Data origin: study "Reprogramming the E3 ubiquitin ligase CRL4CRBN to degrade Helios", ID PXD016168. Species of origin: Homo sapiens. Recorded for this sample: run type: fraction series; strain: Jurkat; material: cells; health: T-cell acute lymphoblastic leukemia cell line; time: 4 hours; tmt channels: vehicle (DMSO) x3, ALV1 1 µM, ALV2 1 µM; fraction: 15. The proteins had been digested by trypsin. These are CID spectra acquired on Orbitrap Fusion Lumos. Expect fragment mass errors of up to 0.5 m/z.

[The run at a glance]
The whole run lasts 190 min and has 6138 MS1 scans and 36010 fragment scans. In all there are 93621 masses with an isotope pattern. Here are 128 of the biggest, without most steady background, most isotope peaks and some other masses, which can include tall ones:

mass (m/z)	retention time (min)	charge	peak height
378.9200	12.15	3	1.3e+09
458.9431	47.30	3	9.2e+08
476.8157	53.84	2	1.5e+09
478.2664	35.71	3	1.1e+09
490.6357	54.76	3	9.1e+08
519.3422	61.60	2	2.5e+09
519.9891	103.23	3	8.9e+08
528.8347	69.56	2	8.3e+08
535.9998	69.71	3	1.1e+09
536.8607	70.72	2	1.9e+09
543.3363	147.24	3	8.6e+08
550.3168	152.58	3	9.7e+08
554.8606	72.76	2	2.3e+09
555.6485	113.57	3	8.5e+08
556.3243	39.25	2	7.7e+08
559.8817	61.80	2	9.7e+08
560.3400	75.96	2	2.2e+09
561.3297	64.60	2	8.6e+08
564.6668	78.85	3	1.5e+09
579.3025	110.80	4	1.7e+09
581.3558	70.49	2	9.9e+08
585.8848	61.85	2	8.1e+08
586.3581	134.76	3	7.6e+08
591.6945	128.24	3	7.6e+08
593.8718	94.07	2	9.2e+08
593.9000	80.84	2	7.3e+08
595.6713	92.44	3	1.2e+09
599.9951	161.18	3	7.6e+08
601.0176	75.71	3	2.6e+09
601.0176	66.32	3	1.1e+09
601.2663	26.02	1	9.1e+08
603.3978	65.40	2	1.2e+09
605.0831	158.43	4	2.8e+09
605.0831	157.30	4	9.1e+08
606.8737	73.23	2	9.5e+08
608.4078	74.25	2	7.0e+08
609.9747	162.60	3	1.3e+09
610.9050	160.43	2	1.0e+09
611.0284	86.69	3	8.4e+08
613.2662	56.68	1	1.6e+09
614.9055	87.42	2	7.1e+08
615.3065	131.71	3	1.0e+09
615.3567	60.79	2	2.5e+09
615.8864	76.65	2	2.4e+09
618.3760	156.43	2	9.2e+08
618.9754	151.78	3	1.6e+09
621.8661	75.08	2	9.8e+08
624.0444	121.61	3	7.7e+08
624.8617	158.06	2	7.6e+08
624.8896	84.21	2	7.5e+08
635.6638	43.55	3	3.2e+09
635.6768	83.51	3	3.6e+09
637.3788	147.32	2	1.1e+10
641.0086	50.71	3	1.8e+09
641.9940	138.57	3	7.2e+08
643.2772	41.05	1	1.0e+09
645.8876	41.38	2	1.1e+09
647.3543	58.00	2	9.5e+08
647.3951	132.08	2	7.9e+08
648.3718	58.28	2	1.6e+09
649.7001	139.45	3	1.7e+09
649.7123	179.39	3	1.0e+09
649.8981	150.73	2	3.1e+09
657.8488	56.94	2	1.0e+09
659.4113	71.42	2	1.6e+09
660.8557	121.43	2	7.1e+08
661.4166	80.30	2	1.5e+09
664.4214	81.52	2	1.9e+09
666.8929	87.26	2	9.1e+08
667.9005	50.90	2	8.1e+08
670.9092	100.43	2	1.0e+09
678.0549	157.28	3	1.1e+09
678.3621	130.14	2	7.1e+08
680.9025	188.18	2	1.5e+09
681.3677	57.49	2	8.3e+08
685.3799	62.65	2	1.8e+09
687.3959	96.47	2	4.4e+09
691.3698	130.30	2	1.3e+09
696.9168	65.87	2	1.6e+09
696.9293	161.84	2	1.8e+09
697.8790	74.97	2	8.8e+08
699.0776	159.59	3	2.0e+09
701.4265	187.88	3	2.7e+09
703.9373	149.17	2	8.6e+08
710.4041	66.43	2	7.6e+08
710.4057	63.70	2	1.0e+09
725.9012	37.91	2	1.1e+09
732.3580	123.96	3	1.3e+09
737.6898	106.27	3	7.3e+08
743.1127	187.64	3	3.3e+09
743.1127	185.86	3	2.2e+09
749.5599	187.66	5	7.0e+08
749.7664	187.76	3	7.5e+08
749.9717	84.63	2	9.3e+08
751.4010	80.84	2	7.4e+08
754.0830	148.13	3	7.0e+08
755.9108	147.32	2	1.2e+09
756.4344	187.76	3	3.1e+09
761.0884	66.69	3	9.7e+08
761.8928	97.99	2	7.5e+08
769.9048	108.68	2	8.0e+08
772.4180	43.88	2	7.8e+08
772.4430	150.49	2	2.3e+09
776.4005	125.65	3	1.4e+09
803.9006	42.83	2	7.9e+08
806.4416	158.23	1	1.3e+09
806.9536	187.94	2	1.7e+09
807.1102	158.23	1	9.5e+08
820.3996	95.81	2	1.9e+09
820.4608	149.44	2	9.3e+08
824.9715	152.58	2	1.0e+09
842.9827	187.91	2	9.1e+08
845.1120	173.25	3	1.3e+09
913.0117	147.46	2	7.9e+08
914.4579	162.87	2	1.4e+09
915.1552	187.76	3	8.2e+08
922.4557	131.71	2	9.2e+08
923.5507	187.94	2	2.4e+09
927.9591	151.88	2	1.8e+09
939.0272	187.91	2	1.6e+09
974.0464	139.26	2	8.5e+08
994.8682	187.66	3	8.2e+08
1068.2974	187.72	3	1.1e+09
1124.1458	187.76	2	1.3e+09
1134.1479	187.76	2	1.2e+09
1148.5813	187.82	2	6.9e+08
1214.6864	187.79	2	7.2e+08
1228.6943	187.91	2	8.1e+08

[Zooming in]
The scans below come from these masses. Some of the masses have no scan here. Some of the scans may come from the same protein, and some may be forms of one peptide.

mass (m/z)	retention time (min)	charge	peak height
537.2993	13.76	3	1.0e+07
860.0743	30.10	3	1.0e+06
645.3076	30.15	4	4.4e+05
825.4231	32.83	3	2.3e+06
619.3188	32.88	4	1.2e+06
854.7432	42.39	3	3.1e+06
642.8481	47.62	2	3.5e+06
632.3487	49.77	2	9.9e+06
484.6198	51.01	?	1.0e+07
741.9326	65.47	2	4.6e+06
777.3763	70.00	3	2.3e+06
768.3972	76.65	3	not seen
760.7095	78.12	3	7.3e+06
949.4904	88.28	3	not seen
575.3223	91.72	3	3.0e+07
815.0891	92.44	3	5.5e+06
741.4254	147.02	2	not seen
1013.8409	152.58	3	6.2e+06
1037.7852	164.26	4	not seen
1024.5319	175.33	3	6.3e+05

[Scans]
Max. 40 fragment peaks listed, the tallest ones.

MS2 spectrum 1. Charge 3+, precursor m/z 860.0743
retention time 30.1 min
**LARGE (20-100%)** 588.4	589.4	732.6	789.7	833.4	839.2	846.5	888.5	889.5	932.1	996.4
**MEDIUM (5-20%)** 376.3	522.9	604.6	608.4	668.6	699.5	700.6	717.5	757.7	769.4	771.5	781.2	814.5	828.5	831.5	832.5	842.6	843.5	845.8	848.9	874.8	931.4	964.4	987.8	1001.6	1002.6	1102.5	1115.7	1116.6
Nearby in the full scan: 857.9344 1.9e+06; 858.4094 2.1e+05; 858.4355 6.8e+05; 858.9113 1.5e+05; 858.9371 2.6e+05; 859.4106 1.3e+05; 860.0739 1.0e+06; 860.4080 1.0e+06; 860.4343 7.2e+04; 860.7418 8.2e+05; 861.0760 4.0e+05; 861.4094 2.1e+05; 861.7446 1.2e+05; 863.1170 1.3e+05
Candidates, best first:
- (+229.16)-AM(+15.99)PSHC(+57.02)DYQQNLGNEPDK(+229.16), 0.99
Protein: NEDD4-binding protein 2-like 2 (N4BP2L2, Q92802)
Annotated peaks:
996.4,b15(2+)
588.4,y3
789.7,b11(2+)
888.5,y6
732.6,b10(2+)
589.4,y3 iso1
889.5,y6 iso1
668.6,b9(2+)
845.8,b12(2+)
376.3,y1
831.5,y5
717.5,y4
1102.5,b17(2+)
1001.6,y7
874.8,b13(2+)
1115.7,y8
814.5,y5-NH3
604.6,b8(2+)
1002.6,y7 iso1
769.4,b5
522.9,b7(2+)
1116.6,y8 iso1
931.4,b14(2+)
699.5,y4-H2O

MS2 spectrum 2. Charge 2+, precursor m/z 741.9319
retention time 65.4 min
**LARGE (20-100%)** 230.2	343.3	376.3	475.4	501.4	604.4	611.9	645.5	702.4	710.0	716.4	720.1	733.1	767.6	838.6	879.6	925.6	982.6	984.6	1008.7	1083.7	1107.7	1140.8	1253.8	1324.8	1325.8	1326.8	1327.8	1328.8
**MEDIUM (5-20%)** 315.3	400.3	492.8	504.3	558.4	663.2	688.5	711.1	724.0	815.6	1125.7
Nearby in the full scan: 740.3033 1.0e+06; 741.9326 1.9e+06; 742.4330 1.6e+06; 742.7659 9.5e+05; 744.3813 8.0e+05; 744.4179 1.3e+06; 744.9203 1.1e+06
Candidates, best first:
- (+229.16)-LGTGSAYEVK(+229.16), 0.99
Protein: Microtubule-associated serine/threonine-protein kinase 2 (MAST2, Q6P0Q8)
Annotated peaks:
1140.8,y9
1008.7,b8
982.6,y7
733.1,precursor-H2O(2+)
475.4,y2
376.3,y1
1107.7,b9
645.5,b5
767.6,y4
716.4,b6
343.3,b1
604.4,y3
879.6,b7
838.6,y5
1083.7,y8
501.4,b3
925.6,y6
688.5,a6
558.4,b4
400.3,b2
315.3,a1

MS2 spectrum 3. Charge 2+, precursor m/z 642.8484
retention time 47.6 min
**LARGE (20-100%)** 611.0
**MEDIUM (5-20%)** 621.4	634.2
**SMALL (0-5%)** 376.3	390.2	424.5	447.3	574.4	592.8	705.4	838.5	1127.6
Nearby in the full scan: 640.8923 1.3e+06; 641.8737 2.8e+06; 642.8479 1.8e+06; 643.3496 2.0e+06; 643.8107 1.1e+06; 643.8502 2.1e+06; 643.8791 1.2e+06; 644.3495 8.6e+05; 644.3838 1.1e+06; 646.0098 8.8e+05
Candidates, best first:
- (+229.16)-C(+57.02)LAMGM(+15.99)K(+229.16), 0.75
- (+229.16)-C(+57.02)LAM(+15.99)GMK(+229.16), 0.15
Positional isomers that this scan does not fully resolve.
Protein: Retinoic acid receptor RXR-alpha (RXRA, P19793)
Annotated peaks, assuming the first:
574.4,b3
376.3,y1
705.4,b4
390.2,b1

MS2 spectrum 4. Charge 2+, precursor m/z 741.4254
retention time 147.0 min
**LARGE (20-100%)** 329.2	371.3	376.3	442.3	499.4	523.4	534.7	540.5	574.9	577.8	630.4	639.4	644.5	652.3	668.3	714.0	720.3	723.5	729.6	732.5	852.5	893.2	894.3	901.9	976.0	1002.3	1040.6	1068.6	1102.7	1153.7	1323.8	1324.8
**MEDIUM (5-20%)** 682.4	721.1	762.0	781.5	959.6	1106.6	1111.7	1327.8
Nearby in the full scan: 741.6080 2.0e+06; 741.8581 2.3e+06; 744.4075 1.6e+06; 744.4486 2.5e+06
Candidates, best first:
- (+229.16)-VLGMAEEFK(+229.16), 0.99
Protein: Hydroxysteroid dehydrogenase-like protein 2 (HSDL2, Q6YN16)
Annotated peaks:
1153.7,y8
852.5,y5
1040.6,y7
329.2,b1
523.4,y2
376.3,y1
732.5,precursor-H2O(2+)
652.3,y3
499.4,b3
442.3,b2
630.4,b4
959.6,b7
781.5,y4
1106.6,b8

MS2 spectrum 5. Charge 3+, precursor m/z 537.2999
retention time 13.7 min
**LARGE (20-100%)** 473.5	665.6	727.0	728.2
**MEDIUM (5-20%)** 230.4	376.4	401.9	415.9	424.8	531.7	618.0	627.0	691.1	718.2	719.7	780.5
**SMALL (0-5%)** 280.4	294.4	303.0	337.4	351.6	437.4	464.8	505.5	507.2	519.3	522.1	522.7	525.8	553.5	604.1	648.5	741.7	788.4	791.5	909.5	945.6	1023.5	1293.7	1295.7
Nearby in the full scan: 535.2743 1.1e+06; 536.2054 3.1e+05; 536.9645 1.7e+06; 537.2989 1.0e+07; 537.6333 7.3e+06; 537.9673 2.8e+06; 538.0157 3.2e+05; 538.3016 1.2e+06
Candidates, best first:
- (+229.16)-K(+229.16)NEDC(+57.02)EK(+229.16), 0.99
Protein: U3 small nucleolar RNA-associated protein NOL7 (NOL7, Q9UMY1)
Annotated peaks:
473.5,b4(2+)
665.6,y3
415.9,b3(2+)
618.0,b6(2+)
376.4,y1
780.5,y4
531.7,precursor-H2O(3+)
351.6,b2(2+)
505.5,y2
553.5,b5(2+)
1023.5,y6
945.6,b4
294.4,b1(2+)
909.5,y5

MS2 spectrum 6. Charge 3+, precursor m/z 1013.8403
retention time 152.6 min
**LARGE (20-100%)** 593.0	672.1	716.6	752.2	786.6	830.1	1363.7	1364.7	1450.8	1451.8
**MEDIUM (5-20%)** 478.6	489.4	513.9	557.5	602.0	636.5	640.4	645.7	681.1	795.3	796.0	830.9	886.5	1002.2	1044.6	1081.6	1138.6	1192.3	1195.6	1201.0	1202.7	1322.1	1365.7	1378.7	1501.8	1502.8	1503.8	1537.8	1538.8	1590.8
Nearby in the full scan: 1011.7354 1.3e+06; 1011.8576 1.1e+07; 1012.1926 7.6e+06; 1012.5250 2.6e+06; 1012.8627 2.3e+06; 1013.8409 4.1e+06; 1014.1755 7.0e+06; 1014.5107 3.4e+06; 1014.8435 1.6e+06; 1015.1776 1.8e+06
Candidates, best first:
- (+229.16)-STAPSAAASASASAAASSPAGGGAEALELLEH, 0.90
Protein: Transcription intermediary factor 1-beta (TRIM28, Q13263)
Annotated peaks:
752.2,b16(2+)
716.6,b15(2+)
1364.7,y14 iso1
1363.7,y14
830.1,b18-H2O(2+)
1450.8,y15
1451.8,y15 iso1
786.6,b17-H2O(2+)
1502.8,b16
1195.6,y12
1201.0,b27(2+)
1322.1,b29(2+)
1537.8,y16
489.4,b3
1378.7,b30(2+)
1044.6,b10
886.5,b8
681.1,b14(2+)
602.0,b12(2+)
640.4,y5
1081.6,y10
1590.8,y17-H2O
1503.8,b16 iso1
795.3,b17(2+)
1202.7,b12
1138.6,y11

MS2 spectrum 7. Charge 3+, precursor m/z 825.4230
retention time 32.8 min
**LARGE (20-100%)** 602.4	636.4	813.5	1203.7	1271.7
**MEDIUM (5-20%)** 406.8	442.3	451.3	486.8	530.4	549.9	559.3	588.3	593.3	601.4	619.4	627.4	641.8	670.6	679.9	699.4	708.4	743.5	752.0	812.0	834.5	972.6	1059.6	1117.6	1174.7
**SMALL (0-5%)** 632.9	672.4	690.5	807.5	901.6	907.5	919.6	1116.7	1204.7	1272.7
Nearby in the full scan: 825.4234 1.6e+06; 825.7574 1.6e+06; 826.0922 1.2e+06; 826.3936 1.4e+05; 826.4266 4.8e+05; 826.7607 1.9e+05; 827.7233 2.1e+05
Candidates, best first:
- (+229.16)-AASAAAASAASGSPGPGEGSAGGEK(+229.16), 0.99
Protein: Transcription intermediary factor 1-beta (TRIM28, Q13263)
Annotated peaks:
636.4,y12(2+)
1203.7,b13
1271.7,y12
602.4,b13(2+)
486.8,b10(2+)
442.3,b3-NH3 or b9-H2O(2+)
679.9,y13(2+)
834.5,y7
1174.7,y11
530.4,b4
549.9,b12-H2O(2+)
972.6,b10
1059.6,b11
619.4,y4
743.5,b7
1117.6,y10
812.0,b18-H2O(2+)
708.4,y14(2+)
627.4,y12-H2O(2+)
699.4,y14-H2O(2+)
752.0,y15(2+)
1116.7,b12
1272.7,y12 iso1
919.6,b21-H2O(2+)
690.5,y5
901.6,b9
1204.7,b13 iso1

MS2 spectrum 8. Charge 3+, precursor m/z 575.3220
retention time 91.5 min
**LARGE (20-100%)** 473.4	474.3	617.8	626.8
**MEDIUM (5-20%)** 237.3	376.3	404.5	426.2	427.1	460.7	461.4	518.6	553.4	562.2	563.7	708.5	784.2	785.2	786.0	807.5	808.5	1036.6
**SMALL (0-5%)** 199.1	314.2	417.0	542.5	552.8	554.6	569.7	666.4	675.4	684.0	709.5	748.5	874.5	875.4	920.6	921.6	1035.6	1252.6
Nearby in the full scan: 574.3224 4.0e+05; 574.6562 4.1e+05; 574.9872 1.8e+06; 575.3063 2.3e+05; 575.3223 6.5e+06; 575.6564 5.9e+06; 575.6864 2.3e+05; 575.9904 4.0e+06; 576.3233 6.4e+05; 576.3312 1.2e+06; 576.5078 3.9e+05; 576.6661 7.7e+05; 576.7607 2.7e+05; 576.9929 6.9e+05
Candidates, best first:
- (+229.16)-YSEVVLDSEPK(+229.16), 0.99
Protein: Signaling threshold-regulating transmembrane adapter 1 (SIT1, Q9Y3P8)
Annotated peaks:
473.4,y2
626.8,b9(2+)
474.3,y2 iso1
518.6,b7(2+)
562.2,b8(2+)
807.5,b5
404.5,b5(2+)
237.3,y2(2+)
376.3,y1
460.7,b6(2+)
708.5,b4
920.6,b6
1035.6,b7

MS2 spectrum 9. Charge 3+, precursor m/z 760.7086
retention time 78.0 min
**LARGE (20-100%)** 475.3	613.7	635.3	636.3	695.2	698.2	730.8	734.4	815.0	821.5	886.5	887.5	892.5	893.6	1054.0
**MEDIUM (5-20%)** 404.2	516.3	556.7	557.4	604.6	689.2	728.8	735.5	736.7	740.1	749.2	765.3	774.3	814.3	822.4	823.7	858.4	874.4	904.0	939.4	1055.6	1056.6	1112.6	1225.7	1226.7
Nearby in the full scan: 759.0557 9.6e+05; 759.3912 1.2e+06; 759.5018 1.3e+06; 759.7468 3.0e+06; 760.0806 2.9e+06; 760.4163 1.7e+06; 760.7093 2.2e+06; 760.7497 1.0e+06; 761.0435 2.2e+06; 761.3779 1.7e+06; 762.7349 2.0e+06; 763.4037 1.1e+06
Candidates, best first:
- (+229.16)-SQASGPEPELYASVC(+57.02)AQTR, 0.99
Protein: Signaling threshold-regulating transmembrane adapter 1 (SIT1, Q9Y3P8)
Annotated peaks:
730.8,b12(2+)
695.2,b11(2+)
613.7,b10(2+)
635.3,y5
698.2,y12(2+)
886.5,b7
821.5,y7
734.4,y6
636.3,y5 iso1
892.5,y8
475.3,y4
822.4,y7 iso1
1055.6,y9
404.2,y3
939.4,b16(2+)
604.6,b10-H2O(2+)
1225.7,b10
774.3,b13(2+)
516.3,b3
1112.6,b9
556.7,b9(2+)
858.4,a7

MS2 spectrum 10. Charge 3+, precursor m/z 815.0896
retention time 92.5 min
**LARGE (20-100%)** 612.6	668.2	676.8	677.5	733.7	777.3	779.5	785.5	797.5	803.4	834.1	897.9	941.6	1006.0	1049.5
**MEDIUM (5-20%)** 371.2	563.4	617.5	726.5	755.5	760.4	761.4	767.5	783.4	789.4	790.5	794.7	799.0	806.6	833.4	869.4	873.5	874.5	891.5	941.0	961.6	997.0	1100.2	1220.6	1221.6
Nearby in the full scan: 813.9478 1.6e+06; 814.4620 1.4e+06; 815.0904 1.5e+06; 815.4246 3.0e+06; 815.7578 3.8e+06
Candidates, best first:
- SGTTSESGALSLEPSHIGDLQK(+229.16), 0.99
Protein: FMR1-interacting protein NUFIP2 (NUFIP2, Q7Z417)
Annotated peaks:
777.3,y12(2+)
612.6,y9(2+)
897.9,y15(2+)
1049.5,y18(2+)
1006.0,y17(2+)
733.7,y11(2+) or y19(3+)
676.8,y10(2+)
869.4,y14(2+)
941.0,y16(2+)
833.4,y13(2+)
1220.6,b13
789.4,y5
1221.6,b13 iso1
891.5,b10
961.6,b20-H2O(2+)
760.4,b9-H2O
617.5,y3
873.5,b10-H2O
563.4,b6

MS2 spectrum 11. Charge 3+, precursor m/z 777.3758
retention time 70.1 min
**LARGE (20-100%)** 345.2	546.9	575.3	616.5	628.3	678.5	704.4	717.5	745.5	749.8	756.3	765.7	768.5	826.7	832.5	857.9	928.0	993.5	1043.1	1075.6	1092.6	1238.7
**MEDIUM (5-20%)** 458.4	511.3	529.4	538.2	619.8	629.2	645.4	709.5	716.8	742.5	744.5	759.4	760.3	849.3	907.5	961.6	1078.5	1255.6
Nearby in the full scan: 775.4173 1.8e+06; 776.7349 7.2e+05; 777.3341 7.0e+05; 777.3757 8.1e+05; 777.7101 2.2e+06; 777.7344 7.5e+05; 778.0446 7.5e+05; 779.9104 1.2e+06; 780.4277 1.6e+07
Candidates, best first:
- (+229.16)-IM(+15.99)DSSQNAYNEDTSALVAR, 0.99
Protein: DNA replication complex GINS protein PSF3 (GINS3, Q9BRX5)
Annotated peaks:
546.9,b8(2+)
1043.1,b17(2+)
993.5,b16(2+)
749.8,b11(2+)
1075.6,y10
857.9,b13(2+)
832.5,y8
1092.6,b8
628.3,b9(2+)
928.0,b15-H2O(2+)
1238.7,y11
616.5,y6
717.5,y7
345.2,y3
458.4,y4
961.6,y9
1255.6,b9
907.5,b6
511.3,b7(2+) or y5-H2O
538.2,y10(2+)
1078.5,b18(2+)
529.4,y5

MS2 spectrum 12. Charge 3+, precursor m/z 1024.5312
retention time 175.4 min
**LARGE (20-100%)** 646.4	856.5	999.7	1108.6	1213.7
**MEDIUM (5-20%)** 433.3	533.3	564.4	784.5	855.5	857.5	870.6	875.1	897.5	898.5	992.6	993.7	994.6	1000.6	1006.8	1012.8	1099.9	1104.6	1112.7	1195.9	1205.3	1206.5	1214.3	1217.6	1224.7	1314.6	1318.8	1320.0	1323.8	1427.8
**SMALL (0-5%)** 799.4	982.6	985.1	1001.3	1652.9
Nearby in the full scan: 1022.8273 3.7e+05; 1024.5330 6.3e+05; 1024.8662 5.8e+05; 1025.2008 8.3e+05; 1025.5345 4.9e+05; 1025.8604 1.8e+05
Candidates, best first:
- (+229.16)-SDTIPIPN(+0.98)GVVTNNSGYITNGYMGK(+229.16), 0.90
Protein: FMR1-interacting protein NUFIP2 (NUFIP2, Q7Z417)
Annotated peaks:
856.5,b6
1108.6,y19(2+)
1213.7,y21(2+)
646.4,b4
999.7,y7
1099.9,y19-H2O(2+)
1112.7,y8
898.5,y6
857.5,b6 iso1
1323.8,b11
875.1,y14(2+)
1224.7,b10
433.3,y2
564.4,y3
784.5,y5
1000.6,y7 iso1
870.6,b15(2+)
1314.6,y10-H2O
533.3,b3
982.6,y7-NH3
1652.9,b14

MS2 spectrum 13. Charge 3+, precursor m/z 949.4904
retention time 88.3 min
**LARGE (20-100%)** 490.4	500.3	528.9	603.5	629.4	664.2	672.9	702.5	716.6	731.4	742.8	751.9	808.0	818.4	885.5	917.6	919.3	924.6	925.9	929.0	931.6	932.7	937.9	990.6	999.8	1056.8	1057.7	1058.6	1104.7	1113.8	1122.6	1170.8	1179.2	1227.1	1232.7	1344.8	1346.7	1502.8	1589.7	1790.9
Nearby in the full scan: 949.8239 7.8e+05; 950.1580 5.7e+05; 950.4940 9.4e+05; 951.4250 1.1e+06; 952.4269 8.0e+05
Candidates, best first:
- (+229.16)-EDGTVSTANQNGVSSNGPGEILNK(+229.16), 0.99
Protein: Mesoderm induction early response protein 1 (MIER1, Q8N108)
Annotated peaks:
603.5,y3
731.4,b5
1502.8,b13
716.6,y4
702.5,b12(2+)
1056.8,y8
1344.8,y11
999.8,y7
490.4,y2
990.6,b8
924.6,b17(2+)
672.9,y11(2+)
929.0,y16(2+)
1104.7,b9
1170.8,y9
528.9,y8(2+)
1113.8,b21-H2O(2+)
1232.7,b10
751.9,b13(2+)
1179.2,b22(2+)
1346.7,b11
1589.7,b14
818.4,b6
1122.6,b21(2+)
1058.6,y19(2+)
500.3,y7(2+)
808.0,y14(2+)
1227.1,b23-H2O(2+)
629.4,y10(2+)
1057.7,y8 iso1
1790.9,b16

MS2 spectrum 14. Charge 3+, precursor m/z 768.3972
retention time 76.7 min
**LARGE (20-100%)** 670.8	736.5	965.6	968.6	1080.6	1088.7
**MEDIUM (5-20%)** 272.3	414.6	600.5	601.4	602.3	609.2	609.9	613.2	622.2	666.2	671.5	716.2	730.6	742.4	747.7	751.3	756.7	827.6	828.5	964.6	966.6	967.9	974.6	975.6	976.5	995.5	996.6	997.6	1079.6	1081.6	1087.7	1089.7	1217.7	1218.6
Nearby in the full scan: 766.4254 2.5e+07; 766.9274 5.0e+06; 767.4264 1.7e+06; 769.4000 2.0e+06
Candidates, best first:
- (+229.16)-QQAAQAFIHN(+0.98)SLYGPGTNR, 0.55
- (+229.16)-QQAAQAFIHNSLYGPGTN(+0.98)R, 0.25
Positional isomers that this scan does not fully resolve.
Protein: U3 small nucleolar RNA-associated protein NOL7 (NOL7, Q9UMY1), if the peptide is right
Annotated peaks, assuming the first:
670.8,b10(2+)
609.2,y11(2+)
964.6,y9
613.2,b9(2+)
1079.6,y10
1087.7,b8
414.6,b6(2+)
974.6,b7
827.6,b6
601.4,y6
272.3,y2-NH3
756.7,b5

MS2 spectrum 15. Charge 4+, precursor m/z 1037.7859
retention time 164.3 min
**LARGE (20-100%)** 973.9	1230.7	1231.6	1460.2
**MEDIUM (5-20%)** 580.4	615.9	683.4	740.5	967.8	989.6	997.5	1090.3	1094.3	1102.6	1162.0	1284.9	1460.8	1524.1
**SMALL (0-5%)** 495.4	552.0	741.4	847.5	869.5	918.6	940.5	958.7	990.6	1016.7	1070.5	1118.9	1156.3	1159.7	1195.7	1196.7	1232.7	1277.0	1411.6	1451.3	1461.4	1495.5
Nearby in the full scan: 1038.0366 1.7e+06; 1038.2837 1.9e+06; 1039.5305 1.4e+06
Candidates, best first:
- (+229.16)-EEETEAAIGAPPTATEGPETK(+229.16)PVLM(+15.99)ALAEGPGAEGPR, 0.90
Protein: Transcription intermediary factor 1-beta (TRIM28, Q13263)
Annotated peaks:
973.9,y27(3+)
1460.2,y27(2+)
1230.7,b10
1231.6,b10 iso1
580.4,b9(2+)
740.5,y8
989.6,b7
1524.1,y29(2+)
1284.9,b21(2+)
1102.6,b8
683.4,y7
990.6,b7 iso1
1277.0,y23(2+)
918.6,b6
869.5,y9
847.5,b5
940.5,y10
1159.7,b9
1495.5,y28(2+)
741.4,y8 iso1

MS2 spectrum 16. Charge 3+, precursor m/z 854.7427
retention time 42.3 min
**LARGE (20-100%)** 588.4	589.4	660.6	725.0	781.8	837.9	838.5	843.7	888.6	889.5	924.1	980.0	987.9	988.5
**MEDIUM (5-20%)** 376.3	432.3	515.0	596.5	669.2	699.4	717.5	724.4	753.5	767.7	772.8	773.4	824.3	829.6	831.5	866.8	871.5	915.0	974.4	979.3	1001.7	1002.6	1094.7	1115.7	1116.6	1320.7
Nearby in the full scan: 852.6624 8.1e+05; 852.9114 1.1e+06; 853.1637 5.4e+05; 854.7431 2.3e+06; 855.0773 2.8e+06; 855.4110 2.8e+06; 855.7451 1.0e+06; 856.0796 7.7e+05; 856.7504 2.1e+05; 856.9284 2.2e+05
Against scan 1, the neutral mass is about 15.99 Da lighter. Recurring here: scan 1's y1, y3, y4, y5, y6, y7 and y8. Moved by the same mass, divided by the ion's charge: that scan's b5 to 753.5, b7(2+) to 515.0, b8(2+) to 596.5, b9(2+) to 660.6, b10(2+) to 724.4.
Candidates, best first:
- (+229.16)-AMPSHC(+57.02)DYQQNLGNEPDK(+229.16), 0.99
Protein: NEDD4-binding protein 2-like 2 (N4BP2L2, Q92802)
Annotated peaks:
588.4,y3
781.8,b11(2+)
888.6,y6
660.6,b9(2+)
837.9,b12(2+)
889.5,y6 iso1
589.4,y3 iso1
987.9,b15(2+)
376.3,y1
724.4,b10(2+)
717.5,y4
1001.7,y7
831.5,y5
515.0,b7(2+)
596.5,b8(2+)
1115.7,y8
866.8,b13(2+)
1002.6,y7 iso1
699.4,y4-H2O
753.5,b5
871.5,y6-NH3
432.3,b2
974.4,y14(2+)

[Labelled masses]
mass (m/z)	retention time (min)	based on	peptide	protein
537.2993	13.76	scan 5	(+229.16)-K(+229.16)NEDC(+57.02)EK(+229.16)	NOL7
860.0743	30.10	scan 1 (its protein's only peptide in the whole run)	(+229.16)-AM(+15.99)PSHC(+57.02)DYQQNLGNEPDK(+229.16)	N4BP2L2 (rests on one peptide)
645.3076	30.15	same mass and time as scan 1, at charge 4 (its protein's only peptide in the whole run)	(+229.16)-AM(+15.99)PSHC(+57.02)DYQQNLGNEPDK(+229.16)	N4BP2L2 (rests on one peptide)
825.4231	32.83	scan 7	(+229.16)-AASAAAASAASGSPGPGEGSAGGEK(+229.16)	TRIM28
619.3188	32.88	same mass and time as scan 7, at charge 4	(+229.16)-AASAAAASAASGSPGPGEGSAGGEK(+229.16)	TRIM28
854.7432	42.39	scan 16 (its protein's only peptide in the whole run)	(+229.16)-AMPSHC(+57.02)DYQQNLGNEPDK(+229.16)	N4BP2L2 (rests on one peptide)
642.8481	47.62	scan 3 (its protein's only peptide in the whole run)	(+229.16)-C(+57.02)LAMGM(+15.99)K(+229.16) (site uncertain)	RXRA (rests on one peptide)
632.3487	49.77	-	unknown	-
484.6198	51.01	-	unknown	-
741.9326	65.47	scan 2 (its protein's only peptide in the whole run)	(+229.16)-LGTGSAYEVK(+229.16)	MAST2 (rests on one peptide)
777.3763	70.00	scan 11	(+229.16)-IM(+15.99)DSSQNAYNEDTSALVAR	GINS3
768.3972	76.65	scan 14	(+229.16)-QQAAQAFIHN(+0.98)SLYGPGTNR (uncertain)	NOL7, if the peptide is right
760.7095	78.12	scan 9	(+229.16)-SQASGPEPELYASVC(+57.02)AQTR	SIT1
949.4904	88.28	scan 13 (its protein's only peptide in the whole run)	(+229.16)-EDGTVSTANQNGVSSNGPGEILNK(+229.16)	MIER1 (rests on one peptide)
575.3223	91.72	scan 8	(+229.16)-YSEVVLDSEPK(+229.16)	SIT1
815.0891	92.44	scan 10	SGTTSESGALSLEPSHIGDLQK(+229.16)	NUFIP2
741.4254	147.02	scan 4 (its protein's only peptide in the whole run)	(+229.16)-VLGMAEEFK(+229.16)	HSDL2 (rests on one peptide)
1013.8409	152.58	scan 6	(+229.16)-STAPSAAASASASAAASSPAGGGAEALELLEH	TRIM28
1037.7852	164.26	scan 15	(+229.16)-EEETEAAIGAPPTATEGPETK(+229.16)PVLM(+15.99)ALAEGPGAEGPR	TRIM28
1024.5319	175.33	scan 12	(+229.16)-SDTIPIPN(+0.98)GVVTNNSGYITNGYMGK(+229.16)	NUFIP2

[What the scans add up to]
- Scans 6, 7 and 15: 3 peptides of Transcription intermediary factor 1-beta (TRIM28, Q13263). These scans cover residues 7-31, 33-64 and 555-591 of its 835 residues.
- Scans 8 and 9: 2 peptides of Signaling threshold-regulating transmembrane adapter 1 (SIT1, Q9Y3P8). These scans cover residues 148-177 of its 196 residues.
- Scans 10 and 12: 2 peptides of FMR1-interacting protein NUFIP2 (NUFIP2, Q7Z417). These scans cover residues 181-205 and 582-603 of its 695 residues.